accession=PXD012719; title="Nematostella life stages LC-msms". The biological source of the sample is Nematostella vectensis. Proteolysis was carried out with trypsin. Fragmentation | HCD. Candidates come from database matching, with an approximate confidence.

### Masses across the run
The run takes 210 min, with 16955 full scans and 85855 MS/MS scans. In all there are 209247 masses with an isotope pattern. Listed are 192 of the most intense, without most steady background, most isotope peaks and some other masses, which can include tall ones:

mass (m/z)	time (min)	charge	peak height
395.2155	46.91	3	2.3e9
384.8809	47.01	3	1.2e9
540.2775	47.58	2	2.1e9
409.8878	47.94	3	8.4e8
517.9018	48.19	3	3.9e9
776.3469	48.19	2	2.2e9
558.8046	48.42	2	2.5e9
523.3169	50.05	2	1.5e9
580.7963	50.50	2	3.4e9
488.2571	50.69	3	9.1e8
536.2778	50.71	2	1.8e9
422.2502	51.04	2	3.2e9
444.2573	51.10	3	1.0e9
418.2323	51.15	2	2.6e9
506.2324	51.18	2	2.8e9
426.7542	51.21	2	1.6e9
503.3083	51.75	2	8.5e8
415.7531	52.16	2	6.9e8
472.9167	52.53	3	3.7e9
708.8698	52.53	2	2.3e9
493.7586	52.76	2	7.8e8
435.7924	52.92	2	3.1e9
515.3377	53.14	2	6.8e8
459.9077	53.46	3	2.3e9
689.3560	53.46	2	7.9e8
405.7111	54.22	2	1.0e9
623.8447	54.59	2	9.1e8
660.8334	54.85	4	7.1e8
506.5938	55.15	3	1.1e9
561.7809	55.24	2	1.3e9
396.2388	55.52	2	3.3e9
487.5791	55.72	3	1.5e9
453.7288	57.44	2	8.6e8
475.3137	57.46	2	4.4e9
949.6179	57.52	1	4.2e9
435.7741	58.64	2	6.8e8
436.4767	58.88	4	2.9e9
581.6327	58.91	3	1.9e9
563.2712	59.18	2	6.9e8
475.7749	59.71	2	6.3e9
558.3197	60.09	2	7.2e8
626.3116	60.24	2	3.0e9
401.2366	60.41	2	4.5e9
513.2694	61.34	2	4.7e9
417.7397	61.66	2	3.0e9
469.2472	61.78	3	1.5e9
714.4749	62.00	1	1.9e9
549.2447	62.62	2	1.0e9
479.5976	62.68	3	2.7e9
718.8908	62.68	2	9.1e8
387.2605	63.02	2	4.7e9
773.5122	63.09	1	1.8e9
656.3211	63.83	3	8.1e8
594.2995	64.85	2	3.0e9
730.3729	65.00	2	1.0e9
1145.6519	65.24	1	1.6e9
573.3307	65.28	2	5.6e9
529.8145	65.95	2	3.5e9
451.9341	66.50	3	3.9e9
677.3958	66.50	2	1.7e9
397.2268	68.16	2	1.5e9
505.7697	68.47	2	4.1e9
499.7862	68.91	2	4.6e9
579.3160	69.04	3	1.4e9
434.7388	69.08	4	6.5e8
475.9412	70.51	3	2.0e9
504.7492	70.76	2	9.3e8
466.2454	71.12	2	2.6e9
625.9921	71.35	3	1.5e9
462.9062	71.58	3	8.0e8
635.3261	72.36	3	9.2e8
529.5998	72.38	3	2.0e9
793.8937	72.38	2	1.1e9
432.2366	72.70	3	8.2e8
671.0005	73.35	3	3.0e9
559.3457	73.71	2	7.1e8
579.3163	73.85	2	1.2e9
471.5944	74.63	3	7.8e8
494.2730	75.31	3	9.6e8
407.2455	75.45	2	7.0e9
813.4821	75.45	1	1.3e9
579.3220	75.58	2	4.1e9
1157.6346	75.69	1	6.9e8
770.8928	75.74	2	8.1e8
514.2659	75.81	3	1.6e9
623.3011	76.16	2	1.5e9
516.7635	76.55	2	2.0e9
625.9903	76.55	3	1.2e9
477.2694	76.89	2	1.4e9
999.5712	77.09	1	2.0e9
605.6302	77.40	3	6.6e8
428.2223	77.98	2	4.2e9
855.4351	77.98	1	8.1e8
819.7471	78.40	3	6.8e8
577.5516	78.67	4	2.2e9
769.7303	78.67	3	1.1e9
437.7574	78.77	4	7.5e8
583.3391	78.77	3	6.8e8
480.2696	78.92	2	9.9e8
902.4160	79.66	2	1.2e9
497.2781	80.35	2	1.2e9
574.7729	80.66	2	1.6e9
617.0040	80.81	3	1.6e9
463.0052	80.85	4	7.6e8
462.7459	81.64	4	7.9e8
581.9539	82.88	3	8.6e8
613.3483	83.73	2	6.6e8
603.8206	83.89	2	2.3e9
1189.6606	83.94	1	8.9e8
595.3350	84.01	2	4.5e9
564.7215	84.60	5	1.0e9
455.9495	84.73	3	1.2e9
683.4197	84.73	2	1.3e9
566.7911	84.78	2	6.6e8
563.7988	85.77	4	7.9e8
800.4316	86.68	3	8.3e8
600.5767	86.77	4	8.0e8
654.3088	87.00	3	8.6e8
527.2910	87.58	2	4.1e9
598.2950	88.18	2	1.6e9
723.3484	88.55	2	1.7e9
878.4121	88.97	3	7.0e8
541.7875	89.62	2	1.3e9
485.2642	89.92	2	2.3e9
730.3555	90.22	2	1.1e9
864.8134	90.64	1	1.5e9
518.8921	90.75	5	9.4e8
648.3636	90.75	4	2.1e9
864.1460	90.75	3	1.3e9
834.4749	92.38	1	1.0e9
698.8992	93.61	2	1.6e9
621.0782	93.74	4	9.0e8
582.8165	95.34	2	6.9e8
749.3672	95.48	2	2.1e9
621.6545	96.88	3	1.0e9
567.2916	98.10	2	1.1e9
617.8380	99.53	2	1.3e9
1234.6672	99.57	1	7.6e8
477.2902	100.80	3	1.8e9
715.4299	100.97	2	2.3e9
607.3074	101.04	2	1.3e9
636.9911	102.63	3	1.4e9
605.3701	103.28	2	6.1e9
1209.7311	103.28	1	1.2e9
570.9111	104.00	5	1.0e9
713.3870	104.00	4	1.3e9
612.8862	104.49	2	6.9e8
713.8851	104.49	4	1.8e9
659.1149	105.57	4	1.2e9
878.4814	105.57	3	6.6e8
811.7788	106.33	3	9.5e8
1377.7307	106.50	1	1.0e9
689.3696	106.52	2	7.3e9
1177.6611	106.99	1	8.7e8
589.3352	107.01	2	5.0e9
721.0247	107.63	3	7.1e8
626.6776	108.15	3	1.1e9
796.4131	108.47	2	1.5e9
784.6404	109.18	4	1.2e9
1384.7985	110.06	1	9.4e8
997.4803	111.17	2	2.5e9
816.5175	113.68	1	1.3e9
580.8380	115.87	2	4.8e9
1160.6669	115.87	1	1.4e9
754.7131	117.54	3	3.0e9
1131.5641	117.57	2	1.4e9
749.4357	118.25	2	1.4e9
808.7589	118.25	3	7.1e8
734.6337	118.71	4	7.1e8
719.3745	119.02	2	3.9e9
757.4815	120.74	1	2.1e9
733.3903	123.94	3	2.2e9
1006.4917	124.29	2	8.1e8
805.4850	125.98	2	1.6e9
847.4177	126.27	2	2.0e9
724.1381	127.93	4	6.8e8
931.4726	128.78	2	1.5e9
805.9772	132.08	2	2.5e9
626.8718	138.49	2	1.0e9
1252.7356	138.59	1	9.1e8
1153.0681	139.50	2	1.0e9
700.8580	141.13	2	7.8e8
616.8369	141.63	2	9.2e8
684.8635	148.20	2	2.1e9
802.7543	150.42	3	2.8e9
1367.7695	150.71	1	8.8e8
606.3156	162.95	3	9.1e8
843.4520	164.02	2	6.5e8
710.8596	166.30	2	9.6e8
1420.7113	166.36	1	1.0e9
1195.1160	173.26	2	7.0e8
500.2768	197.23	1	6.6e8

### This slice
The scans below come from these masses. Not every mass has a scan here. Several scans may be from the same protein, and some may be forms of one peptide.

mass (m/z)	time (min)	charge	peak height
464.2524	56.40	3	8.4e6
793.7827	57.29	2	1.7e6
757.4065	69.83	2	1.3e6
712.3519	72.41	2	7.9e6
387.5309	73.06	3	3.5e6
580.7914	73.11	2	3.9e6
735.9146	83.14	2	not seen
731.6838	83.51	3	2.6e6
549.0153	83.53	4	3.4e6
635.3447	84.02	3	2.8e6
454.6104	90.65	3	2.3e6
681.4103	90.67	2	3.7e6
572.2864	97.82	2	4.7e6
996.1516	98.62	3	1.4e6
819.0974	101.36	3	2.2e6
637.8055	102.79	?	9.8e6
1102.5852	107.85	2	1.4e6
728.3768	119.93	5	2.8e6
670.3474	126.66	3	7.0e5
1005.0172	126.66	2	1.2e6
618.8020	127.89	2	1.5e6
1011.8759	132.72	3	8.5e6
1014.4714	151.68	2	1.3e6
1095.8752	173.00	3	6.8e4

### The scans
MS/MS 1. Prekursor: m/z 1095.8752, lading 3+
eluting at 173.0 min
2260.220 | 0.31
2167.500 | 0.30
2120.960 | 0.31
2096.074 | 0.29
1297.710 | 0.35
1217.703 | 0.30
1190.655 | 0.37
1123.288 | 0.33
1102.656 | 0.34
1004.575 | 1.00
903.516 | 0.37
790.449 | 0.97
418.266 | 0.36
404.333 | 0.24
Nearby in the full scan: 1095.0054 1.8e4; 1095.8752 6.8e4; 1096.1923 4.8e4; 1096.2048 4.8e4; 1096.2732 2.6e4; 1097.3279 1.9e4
Potential peptides:
1. VDNSFELYNGESINGLDLNWTLGAMLSALK picked at isotope +1, probability 30%
2. VDNSFELYN[Deamidated]GESINGLDLNWTLGAMLSALK, probability 15%
3. VDNSFELYNGESIN[Deamidated]GLDLNWTLGAMLSALK, probability 15%
4. none of these, probability 40%
Protein: Uncharacterized protein (NEMVEDRAFT_v1g236715, A7RX67), if the peptide is right
Peak identities under the best match:
2260.220 | 0.31 ?
2167.500 | 0.30 ?
2120.960 | 0.31 ?
2096.074 | 0.29 ?
1297.710 | 0.35 ?
1217.703 | 0.30 ?
1190.655 | 0.37 y11
1123.288 | 0.33 ?
1102.656 | 0.34 ?
1004.575 | 1.00 y10
903.516 | 0.37 y9
790.449 | 0.97 y8
418.266 | 0.36 y4
404.333 | 0.24 ?

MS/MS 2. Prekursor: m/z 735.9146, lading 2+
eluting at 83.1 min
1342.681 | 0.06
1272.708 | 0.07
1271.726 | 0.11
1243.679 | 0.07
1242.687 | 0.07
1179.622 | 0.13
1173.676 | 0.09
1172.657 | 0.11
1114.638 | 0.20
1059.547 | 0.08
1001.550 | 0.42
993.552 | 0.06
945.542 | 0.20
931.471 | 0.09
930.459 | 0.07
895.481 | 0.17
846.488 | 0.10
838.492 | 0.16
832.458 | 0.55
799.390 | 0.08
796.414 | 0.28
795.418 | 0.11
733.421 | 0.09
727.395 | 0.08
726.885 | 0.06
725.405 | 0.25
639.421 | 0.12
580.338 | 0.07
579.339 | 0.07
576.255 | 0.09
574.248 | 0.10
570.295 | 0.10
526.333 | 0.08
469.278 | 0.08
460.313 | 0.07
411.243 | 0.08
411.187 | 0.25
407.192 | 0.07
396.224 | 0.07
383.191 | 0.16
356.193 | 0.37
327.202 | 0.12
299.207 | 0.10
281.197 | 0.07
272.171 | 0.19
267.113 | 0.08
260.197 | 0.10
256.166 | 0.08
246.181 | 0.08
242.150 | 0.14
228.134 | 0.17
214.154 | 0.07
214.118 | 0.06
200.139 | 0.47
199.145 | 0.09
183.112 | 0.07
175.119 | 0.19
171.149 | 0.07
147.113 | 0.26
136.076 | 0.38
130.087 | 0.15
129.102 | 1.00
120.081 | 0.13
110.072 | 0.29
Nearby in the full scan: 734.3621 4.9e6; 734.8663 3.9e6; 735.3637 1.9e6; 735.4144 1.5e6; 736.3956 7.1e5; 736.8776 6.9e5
Potential peptides:
1. NLQIYISNIHVR picked at isotope +1, probability 99%
Protein: Tudor domain-containing protein (NEMVEDRAFT_v1g246510, A7SP53)
Peak identities:
1342.681 | 0.06 ?
1272.708 | 0.07 ?
1271.726 | 0.11 ?
1243.679 | 0.07 y10 13C
1242.687 | 0.07 y10
1179.622 | 0.13 b10-17
1173.676 | 0.09 ?
1172.657 | 0.11 ?
1114.638 | 0.20 y9
1059.547 | 0.08 ?
1001.550 | 0.42 y8
993.552 | 0.06 ?
945.542 | 0.20 ?
931.471 | 0.09 ?
930.459 | 0.07 ?
895.481 | 0.17 ?
846.488 | 0.10 ?
838.492 | 0.16 y7
832.458 | 0.55 b7
799.390 | 0.08 ?
796.414 | 0.28 ?
795.418 | 0.11 ?
733.421 | 0.09 ?
727.395 | 0.08 ?
726.885 | 0.06 ?
725.405 | 0.25 y6
639.421 | 0.12 ?
580.338 | 0.07 ?
579.339 | 0.07 ?
576.255 | 0.09 ?
574.248 | 0.10 ?
570.295 | 0.10 ?
526.333 | 0.08 ?
469.278 | 0.08 b4
460.313 | 0.07 ?
411.243 | 0.08 y3
411.187 | 0.25 ?
407.192 | 0.07 ?
396.224 | 0.07 ?
383.191 | 0.16 ?
356.193 | 0.37 b3
327.202 | 0.12 ?
299.207 | 0.10 ?
281.197 | 0.07 ?
272.171 | 0.19 ?
267.113 | 0.08 ?
260.197 | 0.10 ?
256.166 | 0.08 ?
246.181 | 0.08 ?
242.150 | 0.14 ?
228.134 | 0.17 b2
214.154 | 0.07 ?
214.118 | 0.06 ?
200.139 | 0.47 a2
199.145 | 0.09 ?
183.112 | 0.07 ?
175.119 | 0.19 y1
171.149 | 0.07 ?
147.113 | 0.26 ?
136.076 | 0.38 Y immonium
130.087 | 0.15 ?
129.102 | 1.00 ?
120.081 | 0.13 ?
110.072 | 0.29 H immonium

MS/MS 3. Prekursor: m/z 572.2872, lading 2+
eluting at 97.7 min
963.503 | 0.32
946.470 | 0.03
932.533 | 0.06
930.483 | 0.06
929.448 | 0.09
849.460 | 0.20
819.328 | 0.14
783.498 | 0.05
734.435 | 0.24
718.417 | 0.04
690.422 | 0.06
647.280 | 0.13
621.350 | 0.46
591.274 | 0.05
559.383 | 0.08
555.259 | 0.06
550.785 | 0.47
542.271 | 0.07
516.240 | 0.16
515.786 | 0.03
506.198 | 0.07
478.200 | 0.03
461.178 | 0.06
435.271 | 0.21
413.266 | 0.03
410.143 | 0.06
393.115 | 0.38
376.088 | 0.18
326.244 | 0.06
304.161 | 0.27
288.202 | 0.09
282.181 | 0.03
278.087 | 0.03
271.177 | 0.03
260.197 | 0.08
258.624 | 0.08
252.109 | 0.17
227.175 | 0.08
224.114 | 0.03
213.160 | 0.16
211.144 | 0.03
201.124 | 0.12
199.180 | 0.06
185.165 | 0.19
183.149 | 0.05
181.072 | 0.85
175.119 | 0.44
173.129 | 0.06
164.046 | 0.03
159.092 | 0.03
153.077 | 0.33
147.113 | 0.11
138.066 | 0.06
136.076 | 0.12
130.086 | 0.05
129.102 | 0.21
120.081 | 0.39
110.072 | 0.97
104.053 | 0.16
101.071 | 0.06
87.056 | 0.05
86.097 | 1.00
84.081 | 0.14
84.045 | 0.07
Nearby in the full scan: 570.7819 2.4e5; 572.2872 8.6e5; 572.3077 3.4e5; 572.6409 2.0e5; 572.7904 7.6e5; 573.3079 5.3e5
Potential peptides:
1. [Carbamyl]-HNDIWFIR, probability 90%
Protein: HEBP2 protein (NEMVEDRAFT_v1g125664, A7SP48)
Peak identities:
963.503 | 0.32 y7
946.470 | 0.03 y7-17
932.533 | 0.06 ?
930.483 | 0.06 ?
929.448 | 0.09 ?
849.460 | 0.20 y6
819.328 | 0.14 ?
783.498 | 0.05 ?
734.435 | 0.24 y5
718.417 | 0.04 ?
690.422 | 0.06 ?
647.280 | 0.13 ?
621.350 | 0.46 y4
591.274 | 0.05 ?
559.383 | 0.08 ?
555.259 | 0.06 ?
550.785 | 0.47 ?
542.271 | 0.07 ?
516.240 | 0.16 ?
515.786 | 0.03 ?
506.198 | 0.07 b4-17
478.200 | 0.03 ?
461.178 | 0.06 ?
435.271 | 0.21 y3
413.266 | 0.03 ?
410.143 | 0.06 b3
393.115 | 0.38 b3-17
376.088 | 0.18 ?
326.244 | 0.06 ?
304.161 | 0.27 ?
288.202 | 0.09 y2
282.181 | 0.03 ?
278.087 | 0.03 b2-17
271.177 | 0.03 y2-17
260.197 | 0.08 ?
258.624 | 0.08 ?
252.109 | 0.17 ?
227.175 | 0.08 ?
224.114 | 0.03 ?
213.160 | 0.16 ?
211.144 | 0.03 ?
201.124 | 0.12 ?
199.180 | 0.06 ?
185.165 | 0.19 ?
183.149 | 0.05 ?
181.072 | 0.85 b1
175.119 | 0.44 y1
173.129 | 0.06 ?
164.046 | 0.03 ?
159.092 | 0.03 W immonium
153.077 | 0.33 a1
147.113 | 0.11 ?
138.066 | 0.06 ?
136.076 | 0.12 ?
130.086 | 0.05 ?
129.102 | 0.21 ?
120.081 | 0.39 F immonium
110.072 | 0.97 H immonium
104.053 | 0.16 ?
101.071 | 0.06 ?
87.056 | 0.05 N immonium
86.097 | 1.00 L/I immonium
84.081 | 0.14 ?
84.045 | 0.07 ?

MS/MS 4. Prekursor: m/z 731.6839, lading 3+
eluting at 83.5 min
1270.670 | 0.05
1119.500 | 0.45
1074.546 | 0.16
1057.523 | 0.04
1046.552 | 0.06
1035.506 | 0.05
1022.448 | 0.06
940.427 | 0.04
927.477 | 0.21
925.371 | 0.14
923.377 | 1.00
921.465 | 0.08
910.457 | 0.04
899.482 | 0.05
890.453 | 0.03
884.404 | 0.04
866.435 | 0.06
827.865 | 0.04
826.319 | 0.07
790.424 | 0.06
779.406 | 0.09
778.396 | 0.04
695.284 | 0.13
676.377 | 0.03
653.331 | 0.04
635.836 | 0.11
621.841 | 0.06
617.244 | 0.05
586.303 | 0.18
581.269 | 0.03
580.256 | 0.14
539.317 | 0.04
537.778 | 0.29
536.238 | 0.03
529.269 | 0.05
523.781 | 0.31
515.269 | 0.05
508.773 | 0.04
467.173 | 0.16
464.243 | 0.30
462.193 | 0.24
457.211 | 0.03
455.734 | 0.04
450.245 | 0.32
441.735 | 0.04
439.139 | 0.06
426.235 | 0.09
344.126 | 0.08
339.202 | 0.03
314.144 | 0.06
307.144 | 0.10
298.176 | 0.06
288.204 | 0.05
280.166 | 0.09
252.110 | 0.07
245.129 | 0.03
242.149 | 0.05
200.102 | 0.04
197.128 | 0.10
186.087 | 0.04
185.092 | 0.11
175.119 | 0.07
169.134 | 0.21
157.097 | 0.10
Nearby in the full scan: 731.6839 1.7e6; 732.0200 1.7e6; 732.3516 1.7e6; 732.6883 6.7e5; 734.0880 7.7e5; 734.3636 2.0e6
Potential peptides:
1. SPLQIHNHFPVPMDLC[Carbamidomethyl]C[Carbamidomethyl]K, probability 99%
Protein: Tudor domain-containing protein (NEMVEDRAFT_v1g246510, A7SP53)
Peak identities:
1270.670 | 0.05 b11
1119.500 | 0.45 y9
1074.546 | 0.16 b9
1057.523 | 0.04 b9-17
1046.552 | 0.06 a9
1035.506 | 0.05 ?
1022.448 | 0.06 y8
940.427 | 0.04 ?
927.477 | 0.21 b8
925.371 | 0.14 ?
923.377 | 1.00 y7
921.465 | 0.08 ?
910.457 | 0.04 b8-17
899.482 | 0.05 a8
890.453 | 0.03 ?
884.404 | 0.04 y14^2
866.435 | 0.06 ?
827.865 | 0.04 y13^2
826.319 | 0.07 y6
790.424 | 0.06 b7
779.406 | 0.09 ?
778.396 | 0.04 ?
695.284 | 0.13 y5
676.377 | 0.03 b6
653.331 | 0.04 PVPMDL internal
635.836 | 0.11 b11^2
621.841 | 0.06 ?
617.244 | 0.05 PMDLC[Carbamidomethyl] internal
586.303 | 0.18 b10^2
581.269 | 0.03 ?
580.256 | 0.14 y4
539.317 | 0.04 b5
537.778 | 0.29 b9^2
536.238 | 0.03 HNHF internal
529.269 | 0.05 b9-17^2
523.781 | 0.31 ?
515.269 | 0.05 ?
508.773 | 0.04 ?
467.173 | 0.16 y3
464.243 | 0.30 b8^2
462.193 | 0.24 y7^2
457.211 | 0.03 PMDL internal
455.734 | 0.04 b8-17^2
450.245 | 0.32 ?
441.735 | 0.04 ?
439.139 | 0.06 ?
426.235 | 0.09 b4
344.126 | 0.08 PMD internal
339.202 | 0.03 PLQ internal
314.144 | 0.06 ?
307.144 | 0.10 y2
298.176 | 0.06 b3
288.204 | 0.05 ?
280.166 | 0.09 b3-18
252.110 | 0.07 HN internal
245.129 | 0.03 FP internal
242.149 | 0.05 LQ internal
200.102 | 0.04 ?
197.128 | 0.10 PV internal
186.087 | 0.04 ?
185.092 | 0.11 b2
175.119 | 0.07 ?
169.134 | 0.21 PV-28 internal
157.097 | 0.10 a2

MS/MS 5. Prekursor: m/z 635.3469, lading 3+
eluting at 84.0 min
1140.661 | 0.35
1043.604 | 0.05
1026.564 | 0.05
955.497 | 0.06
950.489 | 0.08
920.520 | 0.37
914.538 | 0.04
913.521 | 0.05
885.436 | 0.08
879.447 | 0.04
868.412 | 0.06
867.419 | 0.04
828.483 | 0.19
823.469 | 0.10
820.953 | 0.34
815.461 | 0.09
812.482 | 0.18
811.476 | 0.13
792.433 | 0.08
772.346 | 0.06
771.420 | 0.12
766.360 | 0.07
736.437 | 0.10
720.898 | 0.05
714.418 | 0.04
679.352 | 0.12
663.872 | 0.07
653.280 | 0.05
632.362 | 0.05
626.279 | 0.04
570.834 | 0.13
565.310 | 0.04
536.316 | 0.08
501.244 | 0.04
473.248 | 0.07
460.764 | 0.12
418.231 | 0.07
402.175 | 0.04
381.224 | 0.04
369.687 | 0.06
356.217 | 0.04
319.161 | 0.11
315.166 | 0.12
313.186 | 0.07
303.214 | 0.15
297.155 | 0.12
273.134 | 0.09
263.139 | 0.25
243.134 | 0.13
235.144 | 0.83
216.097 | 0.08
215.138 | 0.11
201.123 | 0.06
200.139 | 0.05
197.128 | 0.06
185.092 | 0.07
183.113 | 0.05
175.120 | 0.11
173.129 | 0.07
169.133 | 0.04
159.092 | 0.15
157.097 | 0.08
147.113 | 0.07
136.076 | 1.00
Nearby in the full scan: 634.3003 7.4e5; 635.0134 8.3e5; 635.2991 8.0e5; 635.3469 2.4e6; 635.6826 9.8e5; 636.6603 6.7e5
Potential peptides:
1. QGVKDDEIVPSSIVYVR, probability 90%
Protein: Tudor domain-containing protein (NEMVEDRAFT_v1g246510, A7SP53)
Peak identities:
1140.661 | 0.35 ?
1043.604 | 0.05 ?
1026.564 | 0.05 ?
955.497 | 0.06 ?
950.489 | 0.08 ?
920.520 | 0.37 y8
914.538 | 0.04 ?
913.521 | 0.05 ?
885.436 | 0.08 b8
879.447 | 0.04 ?
868.412 | 0.06 b8-17
867.419 | 0.04 b8-18
828.483 | 0.19 ?
823.469 | 0.10 y7
820.953 | 0.34 ?
815.461 | 0.09 ?
812.482 | 0.18 ?
811.476 | 0.13 ?
792.433 | 0.08 ?
772.346 | 0.06 b7
771.420 | 0.12 ?
766.360 | 0.07 ?
736.437 | 0.10 y6
720.898 | 0.05 ?
714.418 | 0.04 ?
679.352 | 0.12 ?
663.872 | 0.07 ?
653.280 | 0.05 ?
632.362 | 0.05 ?
626.279 | 0.04 b6-17
570.834 | 0.13 ?
565.310 | 0.04 ?
536.316 | 0.08 y4
501.244 | 0.04 ?
473.248 | 0.07 ?
460.764 | 0.12 y8^2
418.231 | 0.07 ?
402.175 | 0.04 ?
381.224 | 0.04 ?
369.687 | 0.06 ?
356.217 | 0.04 ?
319.161 | 0.11 ?
315.166 | 0.12 ?
313.186 | 0.07 ?
303.214 | 0.15 ?
297.155 | 0.12 ?
273.134 | 0.09 ?
263.139 | 0.25 ?
243.134 | 0.13 ?
235.144 | 0.83 ?
216.097 | 0.08 ?
215.138 | 0.11 ?
201.123 | 0.06 ?
200.139 | 0.05 ?
197.128 | 0.06 ?
185.092 | 0.07 ?
183.113 | 0.05 ?
175.120 | 0.11 y1
173.129 | 0.07 ?
169.133 | 0.04 ?
159.092 | 0.15 ?
157.097 | 0.08 ?
147.113 | 0.07 ?
136.076 | 1.00 Y immonium

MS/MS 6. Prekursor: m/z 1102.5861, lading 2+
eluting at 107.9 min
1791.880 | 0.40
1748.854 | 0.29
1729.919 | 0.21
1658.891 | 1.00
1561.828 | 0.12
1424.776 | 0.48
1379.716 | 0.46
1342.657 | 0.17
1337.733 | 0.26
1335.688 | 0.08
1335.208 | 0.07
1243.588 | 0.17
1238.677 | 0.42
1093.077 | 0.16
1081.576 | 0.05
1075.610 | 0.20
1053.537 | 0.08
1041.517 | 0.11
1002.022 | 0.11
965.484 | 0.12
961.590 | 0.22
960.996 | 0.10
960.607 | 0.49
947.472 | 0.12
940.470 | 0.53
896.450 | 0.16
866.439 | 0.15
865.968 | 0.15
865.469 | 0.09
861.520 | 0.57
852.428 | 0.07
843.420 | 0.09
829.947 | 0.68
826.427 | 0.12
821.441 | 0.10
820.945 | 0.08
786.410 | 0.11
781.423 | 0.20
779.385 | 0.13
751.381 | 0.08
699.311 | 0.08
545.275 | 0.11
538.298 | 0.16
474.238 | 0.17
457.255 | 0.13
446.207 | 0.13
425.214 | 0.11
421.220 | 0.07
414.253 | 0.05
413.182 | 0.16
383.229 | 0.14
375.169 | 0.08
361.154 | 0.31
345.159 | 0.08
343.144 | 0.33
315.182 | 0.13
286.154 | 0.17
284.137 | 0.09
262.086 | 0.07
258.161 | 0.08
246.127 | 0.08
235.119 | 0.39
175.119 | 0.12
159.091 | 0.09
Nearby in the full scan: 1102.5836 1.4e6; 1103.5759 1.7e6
Potential peptides:
1. VTC[Carbamidomethyl]IAPHSVYDVPLILSYR picked at isotope +1, probability 99%
Protein: Tudor domain-containing protein (NEMVEDRAFT_v1g246510, A7SP53)
Peak identities:
1791.880 | 0.40 ?
1748.854 | 0.29 ?
1729.919 | 0.21 y15
1658.891 | 1.00 y14
1561.828 | 0.12 y13
1424.776 | 0.48 y12
1379.716 | 0.46 ?
1342.657 | 0.17 b12
1337.733 | 0.26 y11
1335.688 | 0.08 ?
1335.208 | 0.07 ?
1243.588 | 0.17 b11
1238.677 | 0.42 y10
1093.077 | 0.16 prec-18^2
1081.576 | 0.05 ?
1075.610 | 0.20 y9
1053.537 | 0.08 ?
1041.517 | 0.11 ?
1002.022 | 0.11 y17^2
965.484 | 0.12 b9
961.590 | 0.22 ?
960.996 | 0.10 ?
960.607 | 0.49 ?
947.472 | 0.12 b9-18
940.470 | 0.53 ?
896.450 | 0.16 ?
866.439 | 0.15 ?
865.968 | 0.15 y15^2 13C
865.469 | 0.09 y15^2
861.520 | 0.57 y7
852.428 | 0.07 ?
843.420 | 0.09 ?
829.947 | 0.68 y14^2
826.427 | 0.12 ?
821.441 | 0.10 y14-17^2
820.945 | 0.08 y14-18^2
786.410 | 0.11 ?
781.423 | 0.20 y13^2
779.385 | 0.13 b7
751.381 | 0.08 ?
699.311 | 0.08 PHSVYD internal
545.275 | 0.11 b5
538.298 | 0.16 y4
474.238 | 0.17 b4
457.255 | 0.13 ?
446.207 | 0.13 TC[Carbamidomethyl]IA internal
425.214 | 0.11 y3
421.220 | 0.07 PHSV internal
414.253 | 0.05 ?
413.182 | 0.16 ?
383.229 | 0.14 ?
375.169 | 0.08 TC[Carbamidomethyl]I internal
361.154 | 0.31 b3
345.159 | 0.08 C[Carbamidomethyl]IA internal
343.144 | 0.33 b3-18
315.182 | 0.13 ?
286.154 | 0.17 ?
284.137 | 0.09 ?
262.086 | 0.07 TC[Carbamidomethyl] internal
258.161 | 0.08 ?
246.127 | 0.08 ?
235.119 | 0.39 PH internal
175.119 | 0.12 y1
159.091 | 0.09 ?

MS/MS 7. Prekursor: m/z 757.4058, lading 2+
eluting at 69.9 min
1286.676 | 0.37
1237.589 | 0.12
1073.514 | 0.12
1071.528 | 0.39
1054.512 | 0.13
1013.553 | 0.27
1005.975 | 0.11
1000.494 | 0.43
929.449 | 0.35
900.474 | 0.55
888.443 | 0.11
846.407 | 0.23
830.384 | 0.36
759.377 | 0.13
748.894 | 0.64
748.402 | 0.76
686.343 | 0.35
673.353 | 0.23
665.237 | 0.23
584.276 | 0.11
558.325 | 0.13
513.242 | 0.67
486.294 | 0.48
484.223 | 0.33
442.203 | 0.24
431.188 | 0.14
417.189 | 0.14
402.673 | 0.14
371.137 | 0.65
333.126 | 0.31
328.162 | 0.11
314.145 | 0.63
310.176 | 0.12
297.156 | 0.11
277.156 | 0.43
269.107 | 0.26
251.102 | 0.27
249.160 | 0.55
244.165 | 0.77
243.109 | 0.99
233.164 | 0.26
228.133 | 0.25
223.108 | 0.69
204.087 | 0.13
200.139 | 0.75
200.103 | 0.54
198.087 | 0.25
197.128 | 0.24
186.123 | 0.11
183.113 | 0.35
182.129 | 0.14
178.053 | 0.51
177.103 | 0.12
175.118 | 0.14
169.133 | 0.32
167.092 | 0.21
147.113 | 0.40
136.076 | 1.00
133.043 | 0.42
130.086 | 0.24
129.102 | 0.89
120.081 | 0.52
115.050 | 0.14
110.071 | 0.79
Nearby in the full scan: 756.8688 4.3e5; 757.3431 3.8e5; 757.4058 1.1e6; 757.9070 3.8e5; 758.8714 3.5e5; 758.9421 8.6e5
Potential peptides:
1. QVC[Carbamidomethyl]LLNLDEGKPK, probability 99%
Protein: GB1/RHD3-type G domain-containing protein (NEMVEDRAFT_v1g246436, A7SNS4)
Peak identities:
1286.676 | 0.37 y11
1237.589 | 0.12 ?
1073.514 | 0.12 ?
1071.528 | 0.39 ?
1054.512 | 0.13 ?
1013.553 | 0.27 y9
1005.975 | 0.11 ?
1000.494 | 0.43 ?
929.449 | 0.35 ?
900.474 | 0.55 y8
888.443 | 0.11 ?
846.407 | 0.23 ?
830.384 | 0.36 ?
759.377 | 0.13 ?
748.894 | 0.64 prec-17^2
748.402 | 0.76 prec-18^2
686.343 | 0.35 ?
673.353 | 0.23 y6
665.237 | 0.23 ?
584.276 | 0.11 ?
558.325 | 0.13 y5
513.242 | 0.67 ?
486.294 | 0.48 ?
484.223 | 0.33 b4-17
442.203 | 0.24 ?
431.188 | 0.14 ?
417.189 | 0.14 ?
402.673 | 0.14 ?
371.137 | 0.65 b3-17
333.126 | 0.31 ?
328.162 | 0.11 ?
314.145 | 0.63 ?
310.176 | 0.12 ?
297.156 | 0.11 ?
277.156 | 0.43 ?
269.107 | 0.26 ?
251.102 | 0.27 ?
249.160 | 0.55 ?
244.165 | 0.77 y2
243.109 | 0.99 ?
233.164 | 0.26 ?
228.133 | 0.25 b2
223.108 | 0.69 ?
204.087 | 0.13 ?
200.139 | 0.75 a2
200.103 | 0.54 ?
198.087 | 0.25 ?
197.128 | 0.24 ?
186.123 | 0.11 ?
183.113 | 0.35 ?
182.129 | 0.14 ?
178.053 | 0.51 ?
177.103 | 0.12 ?
175.118 | 0.14 ?
169.133 | 0.32 ?
167.092 | 0.21 ?
147.113 | 0.40 y1
136.076 | 1.00 ?
133.043 | 0.42 C(cam) immonium
130.086 | 0.24 y1-17
129.102 | 0.89 y1-18
120.081 | 0.52 ?
115.050 | 0.14 ?
110.071 | 0.79 ?

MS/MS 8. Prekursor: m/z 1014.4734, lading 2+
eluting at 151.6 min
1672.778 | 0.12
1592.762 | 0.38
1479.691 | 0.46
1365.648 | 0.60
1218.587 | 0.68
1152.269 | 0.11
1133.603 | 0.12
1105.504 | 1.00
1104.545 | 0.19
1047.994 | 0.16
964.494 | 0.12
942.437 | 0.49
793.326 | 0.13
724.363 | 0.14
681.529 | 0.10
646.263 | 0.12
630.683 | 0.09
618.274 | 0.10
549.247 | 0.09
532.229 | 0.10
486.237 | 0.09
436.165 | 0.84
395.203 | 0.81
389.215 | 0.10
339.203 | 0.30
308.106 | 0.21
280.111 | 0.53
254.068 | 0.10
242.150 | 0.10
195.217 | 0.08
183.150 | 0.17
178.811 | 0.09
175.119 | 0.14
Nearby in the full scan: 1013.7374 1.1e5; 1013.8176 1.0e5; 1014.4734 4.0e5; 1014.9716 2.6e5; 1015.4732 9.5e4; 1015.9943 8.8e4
Potential peptides:
1. C[Carbamidomethyl]FQLNFIYSMLTDGYR, probability 99%
Protein: Uncharacterized protein (NEMVEDRAFT_v1g236715, A7RX67)
Peak identities:
1672.778 | 0.12 ?
1592.762 | 0.38 y13
1479.691 | 0.46 y12
1365.648 | 0.60 y11
1218.587 | 0.68 y10
1152.269 | 0.11 ?
1133.603 | 0.12 ?
1105.504 | 1.00 y9
1104.545 | 0.19 ?
1047.994 | 0.16 ?
964.494 | 0.12 ?
942.437 | 0.49 y8
793.326 | 0.13 b6-17
724.363 | 0.14 y6
681.529 | 0.10 ?
646.263 | 0.12 b5-17
630.683 | 0.09 ?
618.274 | 0.10 ?
549.247 | 0.09 b4
532.229 | 0.10 b4-17
486.237 | 0.09 ?
436.165 | 0.84 b3
395.203 | 0.81 y3
389.215 | 0.10 FQL internal
339.203 | 0.30 ?
308.106 | 0.21 b2
280.111 | 0.53 a2
254.068 | 0.10 ?
242.150 | 0.10 QL internal
195.217 | 0.08 ?
183.150 | 0.17 ?
178.811 | 0.09 ?
175.119 | 0.14 y1

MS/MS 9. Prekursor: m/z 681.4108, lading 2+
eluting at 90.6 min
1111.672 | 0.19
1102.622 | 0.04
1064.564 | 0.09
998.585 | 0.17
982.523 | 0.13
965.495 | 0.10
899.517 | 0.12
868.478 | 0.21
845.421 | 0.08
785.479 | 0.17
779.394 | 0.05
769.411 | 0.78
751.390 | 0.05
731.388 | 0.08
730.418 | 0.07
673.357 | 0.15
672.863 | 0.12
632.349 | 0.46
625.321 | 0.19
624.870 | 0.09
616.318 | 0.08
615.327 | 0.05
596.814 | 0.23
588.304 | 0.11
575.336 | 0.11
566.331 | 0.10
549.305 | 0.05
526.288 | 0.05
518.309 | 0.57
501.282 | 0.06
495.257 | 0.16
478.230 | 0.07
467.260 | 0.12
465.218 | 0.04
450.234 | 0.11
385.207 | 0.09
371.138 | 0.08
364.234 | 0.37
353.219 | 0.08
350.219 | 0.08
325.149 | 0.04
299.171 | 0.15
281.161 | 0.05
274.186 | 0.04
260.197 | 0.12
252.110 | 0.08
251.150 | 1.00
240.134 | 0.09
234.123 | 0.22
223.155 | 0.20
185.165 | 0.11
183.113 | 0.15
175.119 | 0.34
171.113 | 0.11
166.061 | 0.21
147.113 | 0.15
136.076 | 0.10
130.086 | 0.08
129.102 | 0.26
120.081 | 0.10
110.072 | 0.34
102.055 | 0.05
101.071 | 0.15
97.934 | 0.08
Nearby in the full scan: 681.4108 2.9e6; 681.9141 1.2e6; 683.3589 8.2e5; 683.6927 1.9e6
Potential peptides:
1. LHIVNPISIDLK, probability 99%
Protein: Tudor domain-containing protein (NEMVEDRAFT_v1g246510, A7SP53)
Peak identities:
1111.672 | 0.19 y10
1102.622 | 0.04 b10
1064.564 | 0.09 ?
998.585 | 0.17 y9
982.523 | 0.13 ?
965.495 | 0.10 ?
899.517 | 0.12 y8
868.478 | 0.21 ?
845.421 | 0.08 ?
785.479 | 0.17 y7
779.394 | 0.05 ?
769.411 | 0.78 ?
751.390 | 0.05 ?
731.388 | 0.08 ?
730.418 | 0.07 ?
673.357 | 0.15 ?
672.863 | 0.12 ?
632.349 | 0.46 ?
625.321 | 0.19 ?
624.870 | 0.09 y11^2
616.318 | 0.08 ?
615.327 | 0.05 ?
596.814 | 0.23 ?
588.304 | 0.11 ?
575.336 | 0.11 y5
566.331 | 0.10 ?
549.305 | 0.05 ?
526.288 | 0.05 PISID internal
518.309 | 0.57 ?
501.282 | 0.06 ?
495.257 | 0.16 ?
478.230 | 0.07 ?
467.260 | 0.12 ?
465.218 | 0.04 ?
450.234 | 0.11 ?
385.207 | 0.09 ?
371.138 | 0.08 ?
364.234 | 0.37 b3
353.219 | 0.08 ?
350.219 | 0.08 HIV internal
325.149 | 0.04 ?
299.171 | 0.15 ?
281.161 | 0.05 ?
274.186 | 0.04 ?
260.197 | 0.12 y2
252.110 | 0.08 ?
251.150 | 1.00 b2
240.134 | 0.09 ?
234.123 | 0.22 ?
223.155 | 0.20 a2
185.165 | 0.11 ?
183.113 | 0.15 ?
175.119 | 0.34 ?
171.113 | 0.11 ?
166.061 | 0.21 ?
147.113 | 0.15 y1
136.076 | 0.10 ?
130.086 | 0.08 y1-17
129.102 | 0.26 y1-18
120.081 | 0.10 ?
110.072 | 0.34 H immonium
102.055 | 0.05 ?
101.071 | 0.15 ?
97.934 | 0.08 ?

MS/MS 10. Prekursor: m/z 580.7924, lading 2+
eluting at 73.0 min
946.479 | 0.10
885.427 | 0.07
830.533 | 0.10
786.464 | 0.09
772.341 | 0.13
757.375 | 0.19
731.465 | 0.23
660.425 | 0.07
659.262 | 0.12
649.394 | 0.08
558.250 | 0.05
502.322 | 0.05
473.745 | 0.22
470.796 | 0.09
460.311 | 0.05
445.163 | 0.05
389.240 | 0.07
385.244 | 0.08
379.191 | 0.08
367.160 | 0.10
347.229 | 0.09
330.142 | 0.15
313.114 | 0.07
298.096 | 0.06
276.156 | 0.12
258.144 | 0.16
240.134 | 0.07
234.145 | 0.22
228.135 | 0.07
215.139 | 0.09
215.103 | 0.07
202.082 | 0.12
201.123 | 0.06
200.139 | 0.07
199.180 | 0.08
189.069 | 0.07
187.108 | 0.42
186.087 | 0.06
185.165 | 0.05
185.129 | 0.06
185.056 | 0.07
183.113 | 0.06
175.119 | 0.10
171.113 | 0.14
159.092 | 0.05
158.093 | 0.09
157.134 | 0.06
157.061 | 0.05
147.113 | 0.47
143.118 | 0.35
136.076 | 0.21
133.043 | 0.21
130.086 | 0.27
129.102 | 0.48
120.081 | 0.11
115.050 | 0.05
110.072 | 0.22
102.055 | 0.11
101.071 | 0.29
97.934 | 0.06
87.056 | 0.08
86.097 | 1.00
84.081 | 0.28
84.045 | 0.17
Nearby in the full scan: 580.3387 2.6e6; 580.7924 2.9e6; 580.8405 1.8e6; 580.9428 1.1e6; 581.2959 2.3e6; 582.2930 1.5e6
Potential peptides:
1. EERDELLEK, probability 98%
Protein: GB1/RHD3-type G domain-containing protein (NEMVEDRAFT_v1g246436, A7SNS4)
Peak identities:
946.479 | 0.10 ?
885.427 | 0.07 b7
830.533 | 0.10 ?
786.464 | 0.09 ?
772.341 | 0.13 b6
757.375 | 0.19 ?
731.465 | 0.23 ?
660.425 | 0.07 ?
659.262 | 0.12 b5
649.394 | 0.08 ?
558.250 | 0.05 ?
502.322 | 0.05 y4
473.745 | 0.22 ?
470.796 | 0.09 ?
460.311 | 0.05 ?
445.163 | 0.05 ?
389.240 | 0.07 y3
385.244 | 0.08 ?
379.191 | 0.08 ?
367.160 | 0.10 ?
347.229 | 0.09 ?
330.142 | 0.15 ?
313.114 | 0.07 ?
298.096 | 0.06 ?
276.156 | 0.12 y2
258.144 | 0.16 y2-18
240.134 | 0.07 ?
234.145 | 0.22 ?
228.135 | 0.07 ?
215.139 | 0.09 ?
215.103 | 0.07 ?
202.082 | 0.12 ?
201.123 | 0.06 ?
200.139 | 0.07 ?
199.180 | 0.08 ?
189.069 | 0.07 ?
187.108 | 0.42 ?
186.087 | 0.06 ?
185.165 | 0.05 ?
185.129 | 0.06 ?
185.056 | 0.07 ?
183.113 | 0.06 ?
175.119 | 0.10 ?
171.113 | 0.14 ?
159.092 | 0.05 ?
158.093 | 0.09 ?
157.134 | 0.06 ?
157.061 | 0.05 ?
147.113 | 0.47 y1
143.118 | 0.35 ?
136.076 | 0.21 ?
133.043 | 0.21 ?
130.086 | 0.27 y1-17
129.102 | 0.48 y1-18
120.081 | 0.11 ?
115.050 | 0.05 ?
110.072 | 0.22 ?
102.055 | 0.11 a1
101.071 | 0.29 ?
97.934 | 0.06 ?
87.056 | 0.08 ?
86.097 | 1.00 L/I immonium
84.081 | 0.28 K-17 immonium
84.045 | 0.17 E-18 immonium

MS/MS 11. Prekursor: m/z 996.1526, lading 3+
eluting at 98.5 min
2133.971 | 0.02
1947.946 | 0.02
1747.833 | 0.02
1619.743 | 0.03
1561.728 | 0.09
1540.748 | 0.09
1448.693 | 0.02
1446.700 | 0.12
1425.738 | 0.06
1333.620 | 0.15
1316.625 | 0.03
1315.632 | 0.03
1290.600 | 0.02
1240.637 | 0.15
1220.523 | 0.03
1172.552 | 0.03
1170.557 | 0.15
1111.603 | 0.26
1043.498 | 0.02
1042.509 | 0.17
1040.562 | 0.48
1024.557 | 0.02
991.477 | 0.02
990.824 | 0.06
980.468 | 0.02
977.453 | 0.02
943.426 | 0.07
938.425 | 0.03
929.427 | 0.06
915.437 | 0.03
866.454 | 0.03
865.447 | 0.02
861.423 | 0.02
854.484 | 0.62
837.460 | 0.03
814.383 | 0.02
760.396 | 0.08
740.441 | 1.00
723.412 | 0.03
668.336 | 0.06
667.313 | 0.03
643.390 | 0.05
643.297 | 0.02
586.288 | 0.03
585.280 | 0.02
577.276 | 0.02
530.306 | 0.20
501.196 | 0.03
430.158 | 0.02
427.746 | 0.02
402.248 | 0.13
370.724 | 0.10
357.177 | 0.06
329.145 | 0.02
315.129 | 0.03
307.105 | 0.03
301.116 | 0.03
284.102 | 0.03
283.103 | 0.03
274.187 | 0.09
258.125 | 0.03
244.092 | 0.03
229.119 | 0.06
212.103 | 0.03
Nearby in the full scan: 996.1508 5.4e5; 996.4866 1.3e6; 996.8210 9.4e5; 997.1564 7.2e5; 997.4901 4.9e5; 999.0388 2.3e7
Potential peptides:
1. IDQTQGYHVQYIDGQEAWNPIQQVR, probability 99%
Protein: Tudor domain-containing protein (NEMVEDRAFT_v1g246510, A7SP53)
Peak identities:
2133.971 | 0.02 ?
1947.946 | 0.02 ?
1747.833 | 0.02 ?
1619.743 | 0.03 ?
1561.728 | 0.09 b13
1540.748 | 0.09 y13
1448.693 | 0.02 ?
1446.700 | 0.12 b12
1425.738 | 0.06 y12
1333.620 | 0.15 b11
1316.625 | 0.03 ?
1315.632 | 0.03 y22^2
1290.600 | 0.02 ?
1240.637 | 0.15 y10
1220.523 | 0.03 ?
1172.552 | 0.03 ?
1170.557 | 0.15 b10
1111.603 | 0.26 y9
1043.498 | 0.02 ?
1042.509 | 0.17 ?
1040.562 | 0.48 y8
1024.557 | 0.02 ?
991.477 | 0.02 ?
990.824 | 0.06 ?
980.468 | 0.02 ?
977.453 | 0.02 ?
943.426 | 0.07 b8
938.425 | 0.03 b16^2
929.427 | 0.06 b16-18^2
915.437 | 0.03 a8
866.454 | 0.03 ?
865.447 | 0.02 ?
861.423 | 0.02 ?
854.484 | 0.62 y7
837.460 | 0.03 y7-17
814.383 | 0.02 ?
760.396 | 0.08 ?
740.441 | 1.00 y6
723.412 | 0.03 y6-17
668.336 | 0.06 ?
667.313 | 0.03 b11^2
643.390 | 0.05 y5
643.297 | 0.02 b6
586.288 | 0.03 b5
585.280 | 0.02 ?
577.276 | 0.02 ?
530.306 | 0.20 y4
501.196 | 0.03 ?
430.158 | 0.02 DGQE internal
427.746 | 0.02 y7^2
402.248 | 0.13 y3
370.724 | 0.10 y6^2
357.177 | 0.06 b3
329.145 | 0.02 QEA internal
315.129 | 0.03 GQE internal
307.105 | 0.03 ?
301.116 | 0.03 DGQ internal
284.102 | 0.03 ?
283.103 | 0.03 ?
274.187 | 0.09 y2
258.125 | 0.03 AW internal
244.092 | 0.03 DQ internal
229.119 | 0.06 b2
212.103 | 0.03 NP internal

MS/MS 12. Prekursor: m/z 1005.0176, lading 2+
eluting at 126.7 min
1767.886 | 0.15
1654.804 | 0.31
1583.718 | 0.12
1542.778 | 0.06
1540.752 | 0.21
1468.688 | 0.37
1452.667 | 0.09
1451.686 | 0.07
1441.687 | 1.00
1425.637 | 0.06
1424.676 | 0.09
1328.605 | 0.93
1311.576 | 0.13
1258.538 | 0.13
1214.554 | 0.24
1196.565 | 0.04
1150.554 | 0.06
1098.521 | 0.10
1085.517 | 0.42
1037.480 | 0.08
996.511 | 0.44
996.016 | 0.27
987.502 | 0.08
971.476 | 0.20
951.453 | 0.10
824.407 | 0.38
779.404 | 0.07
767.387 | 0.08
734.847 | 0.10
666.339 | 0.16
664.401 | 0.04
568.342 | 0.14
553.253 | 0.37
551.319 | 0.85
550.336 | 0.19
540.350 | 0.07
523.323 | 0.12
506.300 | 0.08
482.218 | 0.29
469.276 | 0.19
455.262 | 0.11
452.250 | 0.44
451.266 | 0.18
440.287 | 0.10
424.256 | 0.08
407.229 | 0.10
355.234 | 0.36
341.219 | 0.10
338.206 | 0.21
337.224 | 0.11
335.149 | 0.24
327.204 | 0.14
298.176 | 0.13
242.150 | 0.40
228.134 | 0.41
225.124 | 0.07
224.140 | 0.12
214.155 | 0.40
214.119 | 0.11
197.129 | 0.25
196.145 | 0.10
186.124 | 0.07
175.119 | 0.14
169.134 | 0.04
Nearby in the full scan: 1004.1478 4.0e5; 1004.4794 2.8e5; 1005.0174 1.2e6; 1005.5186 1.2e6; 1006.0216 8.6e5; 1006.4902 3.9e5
Potential peptides:
1. QLLNVINENFGTLAFC[Carbamidomethyl]R, probability 99%
Protein: Methionine aminopeptidase 2 (NEMVEDRAFT_v1g181577, A7RT23)
Peak identities:
1767.886 | 0.15 y15
1654.804 | 0.31 y14
1583.718 | 0.12 ?
1542.778 | 0.06 ?
1540.752 | 0.21 y13
1468.688 | 0.37 ?
1452.667 | 0.09 ?
1451.686 | 0.07 ?
1441.687 | 1.00 y12
1425.637 | 0.06 ?
1424.676 | 0.09 ?
1328.605 | 0.93 y11
1311.576 | 0.13 y11-17
1258.538 | 0.13 ?
1214.554 | 0.24 y10
1196.565 | 0.04 ?
1150.554 | 0.06 ?
1098.521 | 0.10 ?
1085.517 | 0.42 y9
1037.480 | 0.08 ?
996.511 | 0.44 prec-17^2
996.016 | 0.27 prec-18^2
987.502 | 0.08 ?
971.476 | 0.20 y8
951.453 | 0.10 ?
824.407 | 0.38 y7
779.404 | 0.07 ?
767.387 | 0.08 y6
734.847 | 0.10 ?
666.339 | 0.16 y5
664.401 | 0.04 b6-17
568.342 | 0.14 b5
553.253 | 0.37 y4
551.319 | 0.85 b5-17
550.336 | 0.19 b5-18
540.350 | 0.07 a5
523.323 | 0.12 ?
506.300 | 0.08 ?
482.218 | 0.29 y3
469.276 | 0.19 b4
455.262 | 0.11 ?
452.250 | 0.44 b4-17
451.266 | 0.18 b4-18
440.287 | 0.10 LLNV internal
424.256 | 0.08 ?
407.229 | 0.10 ?
355.234 | 0.36 b3
341.219 | 0.10 LLN internal
338.206 | 0.21 b3-17
337.224 | 0.11 b3-18
335.149 | 0.24 y2
327.204 | 0.14 LNV internal
298.176 | 0.13 ?
242.150 | 0.40 b2
228.134 | 0.41 LN internal
225.124 | 0.07 b2-17
224.140 | 0.12 b2-18
214.155 | 0.40 a2
214.119 | 0.11 NV internal
197.129 | 0.25 ?
196.145 | 0.10 ?
186.124 | 0.07 NV-28 internal
175.119 | 0.14 y1
169.134 | 0.04 ?

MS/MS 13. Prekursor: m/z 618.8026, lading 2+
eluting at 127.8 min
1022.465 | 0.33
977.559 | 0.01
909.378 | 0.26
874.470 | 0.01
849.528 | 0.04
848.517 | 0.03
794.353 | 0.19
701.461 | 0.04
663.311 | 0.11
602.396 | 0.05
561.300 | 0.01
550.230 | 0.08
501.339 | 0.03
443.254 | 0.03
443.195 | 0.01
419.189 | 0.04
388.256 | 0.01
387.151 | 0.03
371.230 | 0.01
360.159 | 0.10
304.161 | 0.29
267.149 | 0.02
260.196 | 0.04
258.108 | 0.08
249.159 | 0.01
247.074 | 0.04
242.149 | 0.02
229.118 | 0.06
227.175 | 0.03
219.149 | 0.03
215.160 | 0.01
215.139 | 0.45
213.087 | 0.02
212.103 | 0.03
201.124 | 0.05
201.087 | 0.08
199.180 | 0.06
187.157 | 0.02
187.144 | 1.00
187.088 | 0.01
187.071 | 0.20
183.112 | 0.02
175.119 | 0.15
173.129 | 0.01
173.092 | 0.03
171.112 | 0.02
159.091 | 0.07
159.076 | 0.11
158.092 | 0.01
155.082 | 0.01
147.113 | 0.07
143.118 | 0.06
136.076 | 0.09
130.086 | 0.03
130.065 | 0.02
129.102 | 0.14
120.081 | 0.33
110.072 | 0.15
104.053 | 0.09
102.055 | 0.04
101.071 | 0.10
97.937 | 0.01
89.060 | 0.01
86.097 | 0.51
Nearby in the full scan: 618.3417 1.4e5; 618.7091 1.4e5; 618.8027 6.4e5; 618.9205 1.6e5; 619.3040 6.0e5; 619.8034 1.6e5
Potential peptides:
1. TLLDMLMDER, probability 99%
Protein: Gamma-tubulin complex component (NEMVEDRAFT_v1g90458, A7RR43)
Peak identities:
1022.465 | 0.33 y8
977.559 | 0.01 ?
909.378 | 0.26 y7
874.470 | 0.01 ?
849.528 | 0.04 ?
848.517 | 0.03 ?
794.353 | 0.19 y6
701.461 | 0.04 ?
663.311 | 0.11 y5
602.396 | 0.05 ?
561.300 | 0.01 ?
550.230 | 0.08 y4
501.339 | 0.03 ?
443.254 | 0.03 b4
443.195 | 0.01 ?
419.189 | 0.04 y3
388.256 | 0.01 ?
387.151 | 0.03 ?
371.230 | 0.01 ?
360.159 | 0.10 LDM internal
304.161 | 0.29 y2
267.149 | 0.02 ?
260.196 | 0.04 ?
258.108 | 0.08 ?
249.159 | 0.01 ?
247.074 | 0.04 DM internal
242.149 | 0.02 ?
229.118 | 0.06 LD internal
227.175 | 0.03 LL internal
219.149 | 0.03 ?
215.160 | 0.01 ?
215.139 | 0.45 b2
213.087 | 0.02 ?
212.103 | 0.03 ?
201.124 | 0.05 LD-28 internal
201.087 | 0.08 ?
199.180 | 0.06 LL-28 internal
187.157 | 0.02 ?
187.144 | 1.00 a2
187.088 | 0.01 ?
187.071 | 0.20 ?
183.112 | 0.02 ?
175.119 | 0.15 y1
173.129 | 0.01 ?
173.092 | 0.03 ?
171.112 | 0.02 ?
159.091 | 0.07 ?
159.076 | 0.11 ?
158.092 | 0.01 y1-17
155.082 | 0.01 ?
147.113 | 0.07 ?
143.118 | 0.06 ?
136.076 | 0.09 ?
130.086 | 0.03 ?
130.065 | 0.02 ?
129.102 | 0.14 ?
120.081 | 0.33 ?
110.072 | 0.15 ?
104.053 | 0.09 M immonium
102.055 | 0.04 E immonium
101.071 | 0.10 ?
97.937 | 0.01 ?
89.060 | 0.01 ?
86.097 | 0.51 L/I immonium
Likely co-fragmented peptide: DAAEFVTIQLK, 2+, precursor 617.84. Ions: y1 147.113, b2 187.071, b3 258.108, y2 260.196, b4 387.151, y3 388.256, y4 501.339

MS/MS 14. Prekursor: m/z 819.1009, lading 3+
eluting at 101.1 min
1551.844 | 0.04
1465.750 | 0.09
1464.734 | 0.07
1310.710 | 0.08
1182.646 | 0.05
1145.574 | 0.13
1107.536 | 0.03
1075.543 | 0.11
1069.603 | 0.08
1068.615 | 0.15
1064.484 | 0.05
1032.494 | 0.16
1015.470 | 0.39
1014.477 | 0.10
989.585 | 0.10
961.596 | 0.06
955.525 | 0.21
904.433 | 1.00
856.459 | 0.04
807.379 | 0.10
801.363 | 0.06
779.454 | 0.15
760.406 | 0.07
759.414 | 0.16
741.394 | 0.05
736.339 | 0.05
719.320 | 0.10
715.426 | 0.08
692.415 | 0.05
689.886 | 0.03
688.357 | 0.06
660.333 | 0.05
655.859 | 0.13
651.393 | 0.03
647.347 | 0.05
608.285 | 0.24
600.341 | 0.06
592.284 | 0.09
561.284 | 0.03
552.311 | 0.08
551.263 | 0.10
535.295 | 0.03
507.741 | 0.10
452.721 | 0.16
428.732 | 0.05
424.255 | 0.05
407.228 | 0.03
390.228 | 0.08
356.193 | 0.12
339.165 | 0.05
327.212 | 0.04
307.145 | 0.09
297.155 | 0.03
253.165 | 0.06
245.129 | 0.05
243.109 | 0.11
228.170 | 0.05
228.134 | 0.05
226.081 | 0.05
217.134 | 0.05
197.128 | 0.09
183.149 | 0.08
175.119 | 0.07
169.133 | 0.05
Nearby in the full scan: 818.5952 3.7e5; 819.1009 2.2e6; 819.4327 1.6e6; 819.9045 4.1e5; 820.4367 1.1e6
Potential peptides:
1. VKIDMTAPVLNQIQPAQGPFC[Carbamidomethyl]K, probability 99%
Protein: HEBP2 protein (NEMVEDRAFT_v1g125664, A7SP48)
Peak identities:
1551.844 | 0.04 b14
1465.750 | 0.09 ?
1464.734 | 0.07 ?
1310.710 | 0.08 b12
1182.646 | 0.05 b11
1145.574 | 0.13 y10
1107.536 | 0.03 ?
1075.543 | 0.11 ?
1069.603 | 0.08 ?
1068.615 | 0.15 b10
1064.484 | 0.05 ?
1032.494 | 0.16 y9
1015.470 | 0.39 y9-17
1014.477 | 0.10 ?
989.585 | 0.10 ?
961.596 | 0.06 ?
955.525 | 0.21 b9
904.433 | 1.00 y8
856.459 | 0.04 b8
807.379 | 0.10 y7
801.363 | 0.06 ?
779.454 | 0.15 ?
760.406 | 0.07 ?
759.414 | 0.16 ?
741.394 | 0.05 b7-18
736.339 | 0.05 y6
719.320 | 0.10 y6-17
715.426 | 0.08 ?
692.415 | 0.05 ?
689.886 | 0.03 ?
688.357 | 0.06 ?
660.333 | 0.05 ?
655.859 | 0.13 b12^2
651.393 | 0.03 ?
647.347 | 0.05 b12-17^2
608.285 | 0.24 y5
600.341 | 0.06 ?
592.284 | 0.09 ?
561.284 | 0.03 ?
552.311 | 0.08 PVLNQ internal
551.263 | 0.10 y4
535.295 | 0.03 ?
507.741 | 0.10 ?
452.721 | 0.16 y8^2
428.732 | 0.05 b8^2
424.255 | 0.05 PVLN internal
407.228 | 0.03 ?
390.228 | 0.08 ?
356.193 | 0.12 LNQ internal
339.165 | 0.05 ?
327.212 | 0.04 ?
307.145 | 0.09 y2
297.155 | 0.03 QPA internal
253.165 | 0.06 ?
245.129 | 0.05 PF internal
243.109 | 0.11 NQ internal
228.170 | 0.05 b2
228.134 | 0.05 LN internal
226.081 | 0.05 ?
217.134 | 0.05 PF-28 internal
197.128 | 0.09 PV internal
183.149 | 0.08 ?
175.119 | 0.07 ?
169.133 | 0.05 PV-28 internal

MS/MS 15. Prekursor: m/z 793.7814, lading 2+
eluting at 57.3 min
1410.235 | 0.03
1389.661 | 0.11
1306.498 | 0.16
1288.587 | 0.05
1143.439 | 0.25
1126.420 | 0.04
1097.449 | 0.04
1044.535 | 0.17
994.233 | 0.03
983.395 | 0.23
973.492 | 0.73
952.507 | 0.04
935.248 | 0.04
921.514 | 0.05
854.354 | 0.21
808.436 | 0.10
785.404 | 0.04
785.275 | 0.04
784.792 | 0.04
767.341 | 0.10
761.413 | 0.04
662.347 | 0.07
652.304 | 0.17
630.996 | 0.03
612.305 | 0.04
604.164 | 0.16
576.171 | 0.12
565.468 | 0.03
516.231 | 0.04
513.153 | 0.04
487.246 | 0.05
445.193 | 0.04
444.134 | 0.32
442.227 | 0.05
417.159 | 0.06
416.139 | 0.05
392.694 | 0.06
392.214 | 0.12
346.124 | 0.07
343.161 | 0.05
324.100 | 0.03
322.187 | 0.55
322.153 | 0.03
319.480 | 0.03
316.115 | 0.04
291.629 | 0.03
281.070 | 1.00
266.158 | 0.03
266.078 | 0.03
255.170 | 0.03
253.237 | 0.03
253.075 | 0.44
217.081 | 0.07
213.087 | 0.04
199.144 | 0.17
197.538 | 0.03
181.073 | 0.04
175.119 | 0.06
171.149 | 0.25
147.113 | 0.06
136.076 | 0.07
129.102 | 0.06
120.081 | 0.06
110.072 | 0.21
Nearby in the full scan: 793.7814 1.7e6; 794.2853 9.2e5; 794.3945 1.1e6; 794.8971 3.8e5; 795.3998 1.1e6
Potential peptides:
1. C[Pyro-carbamidomethyl]HYC[Carbamidomethyl]ESDQSDFR, probability 75%
2. none of these, probability 25%
Protein: Uncharacterized protein (NEMVEDRAFT_v1g246192, A7SMG6), if the peptide is right
Peak identities:
1410.235 | 0.03 ?
1389.661 | 0.11 ?
1306.498 | 0.16 y10
1288.587 | 0.05 ?
1143.439 | 0.25 y9
1126.420 | 0.04 y9-17
1097.449 | 0.04 ?
1044.535 | 0.17 ?
994.233 | 0.03 ?
983.395 | 0.23 y8
973.492 | 0.73 ?
952.507 | 0.04 ?
935.248 | 0.04 ?
921.514 | 0.05 ?
854.354 | 0.21 y7
808.436 | 0.10 ?
785.404 | 0.04 ?
785.275 | 0.04 prec-17^2
784.792 | 0.04 ?
767.341 | 0.10 y6
761.413 | 0.04 ?
662.347 | 0.07 ?
652.304 | 0.17 y5
630.996 | 0.03 ?
612.305 | 0.04 ?
604.164 | 0.16 b4
576.171 | 0.12 a4
565.468 | 0.03 ?
516.231 | 0.04 ?
513.153 | 0.04 ?
487.246 | 0.05 ?
445.193 | 0.04 ?
444.134 | 0.32 b3
442.227 | 0.05 ?
417.159 | 0.06 ?
416.139 | 0.05 a3
392.694 | 0.06 ?
392.214 | 0.12 ?
346.124 | 0.07 ?
343.161 | 0.05 ?
324.100 | 0.03 YC[Carbamidomethyl] internal
322.187 | 0.55 y2
322.153 | 0.03 ?
319.480 | 0.03 ?
316.115 | 0.04 ?
291.629 | 0.03 ?
281.070 | 1.00 b2
266.158 | 0.03 ?
266.078 | 0.03 ?
255.170 | 0.03 ?
253.237 | 0.03 ?
253.075 | 0.44 a2
217.081 | 0.07 ES internal
213.087 | 0.04 ?
199.144 | 0.17 ?
197.538 | 0.03 ?
181.073 | 0.04 ?
175.119 | 0.06 y1
171.149 | 0.25 ?
147.113 | 0.06 ?
136.076 | 0.07 Y immonium
129.102 | 0.06 ?
120.081 | 0.06 F immonium
110.072 | 0.21 H immonium

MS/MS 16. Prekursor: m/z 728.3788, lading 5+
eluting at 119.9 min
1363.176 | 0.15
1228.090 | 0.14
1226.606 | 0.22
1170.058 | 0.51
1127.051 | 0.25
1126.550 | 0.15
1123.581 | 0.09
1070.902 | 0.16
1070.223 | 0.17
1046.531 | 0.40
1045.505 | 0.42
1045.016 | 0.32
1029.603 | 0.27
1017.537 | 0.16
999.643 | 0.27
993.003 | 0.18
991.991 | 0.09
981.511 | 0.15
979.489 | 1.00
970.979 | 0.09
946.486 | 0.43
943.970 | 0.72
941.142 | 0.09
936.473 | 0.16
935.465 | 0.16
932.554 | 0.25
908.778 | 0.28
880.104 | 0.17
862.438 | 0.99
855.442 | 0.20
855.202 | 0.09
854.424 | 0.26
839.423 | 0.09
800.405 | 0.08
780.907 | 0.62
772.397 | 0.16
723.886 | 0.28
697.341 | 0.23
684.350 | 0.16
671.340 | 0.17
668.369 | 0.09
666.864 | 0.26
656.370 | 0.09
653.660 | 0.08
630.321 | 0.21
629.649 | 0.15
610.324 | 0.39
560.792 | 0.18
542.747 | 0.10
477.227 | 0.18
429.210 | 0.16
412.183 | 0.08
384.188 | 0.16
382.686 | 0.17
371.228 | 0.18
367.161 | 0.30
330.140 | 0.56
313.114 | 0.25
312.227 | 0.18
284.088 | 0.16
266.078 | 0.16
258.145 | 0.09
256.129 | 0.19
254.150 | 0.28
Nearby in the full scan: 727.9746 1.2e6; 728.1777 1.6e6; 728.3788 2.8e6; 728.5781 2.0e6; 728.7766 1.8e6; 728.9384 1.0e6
Potential peptides: no reliable match

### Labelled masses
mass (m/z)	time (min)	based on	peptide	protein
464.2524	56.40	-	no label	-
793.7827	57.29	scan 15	C[Pyro-carbamidomethyl]HYC[Carbamidomethyl]ESDQSDFR (uncertain)	Uncharacterized protein (A7SMG6), if the peptide is right
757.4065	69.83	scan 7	QVC[Carbamidomethyl]LLNLDEGKPK	GB1/RHD3-type G domain-containing protein (A7SNS4)
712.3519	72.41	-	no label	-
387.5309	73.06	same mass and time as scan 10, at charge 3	EERDELLEK	GB1/RHD3-type G domain-containing protein (A7SNS4)
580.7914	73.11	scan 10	EERDELLEK	GB1/RHD3-type G domain-containing protein (A7SNS4)
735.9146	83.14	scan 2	NLQIYISNIHVR picked at isotope +1	Tudor domain-containing protein (A7SP53)
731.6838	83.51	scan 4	SPLQIHNHFPVPMDLC[Carbamidomethyl]C[Carbamidomethyl]K	Tudor domain-containing protein (A7SP53)
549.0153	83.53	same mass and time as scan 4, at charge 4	SPLQIHNHFPVPMDLC[Carbamidomethyl]C[Carbamidomethyl]K	Tudor domain-containing protein (A7SP53)
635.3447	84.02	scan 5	QGVKDDEIVPSSIVYVR	Tudor domain-containing protein (A7SP53)
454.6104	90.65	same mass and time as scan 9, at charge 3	LHIVNPISIDLK	Tudor domain-containing protein (A7SP53)
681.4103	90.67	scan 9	LHIVNPISIDLK	Tudor domain-containing protein (A7SP53)
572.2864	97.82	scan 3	[Carbamyl]-HNDIWFIR	HEBP2 protein (A7SP48)
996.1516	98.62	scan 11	IDQTQGYHVQYIDGQEAWNPIQQVR	Tudor domain-containing protein (A7SP53)
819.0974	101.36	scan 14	VKIDMTAPVLNQIQPAQGPFC[Carbamidomethyl]K	HEBP2 protein (A7SP48)
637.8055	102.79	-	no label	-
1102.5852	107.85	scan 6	VTC[Carbamidomethyl]IAPHSVYDVPLILSYR picked at isotope +1	Tudor domain-containing protein (A7SP53)
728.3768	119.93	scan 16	no label	-
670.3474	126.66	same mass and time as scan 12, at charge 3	QLLNVINENFGTLAFC[Carbamidomethyl]R	Methionine aminopeptidase 2 (A7RT23)
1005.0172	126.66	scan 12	QLLNVINENFGTLAFC[Carbamidomethyl]R	Methionine aminopeptidase 2 (A7RT23)
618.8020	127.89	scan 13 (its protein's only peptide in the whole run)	TLLDMLMDER	Gamma-tubulin complex component (A7RR43) (rests on one peptide)
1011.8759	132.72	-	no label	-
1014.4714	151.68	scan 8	C[Carbamidomethyl]FQLNFIYSMLTDGYR	Uncharacterized protein (A7RX67)
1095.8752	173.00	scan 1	VDNSFELYNGESINGLDLNWTLGAMLSALK picked at isotope +1 (only a guess)	Uncharacterized protein (A7RX67), if the peptide is right

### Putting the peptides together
- Scans 2, 4, 5, 6, 9 and 11: 6 peptides of Tudor domain-containing protein (NEMVEDRAFT_v1g246510, A7SP53). These scans cover residues 155-166, 791-802, 1776-1800, 1807-1823, 2361-2378 and 2386-2404 of its 3755 residues.
- Scans 3 and 14: 2 peptides of HEBP2 protein (NEMVEDRAFT_v1g125664, A7SP48). These scans cover residues 23-44 and 134-141 of its 145 residues.
- Scans 7 and 10: 2 peptides of GB1/RHD3-type G domain-containing protein (NEMVEDRAFT_v1g246436, A7SNS4). These scans cover residues 338-346 and 718-730 of its 779 residues.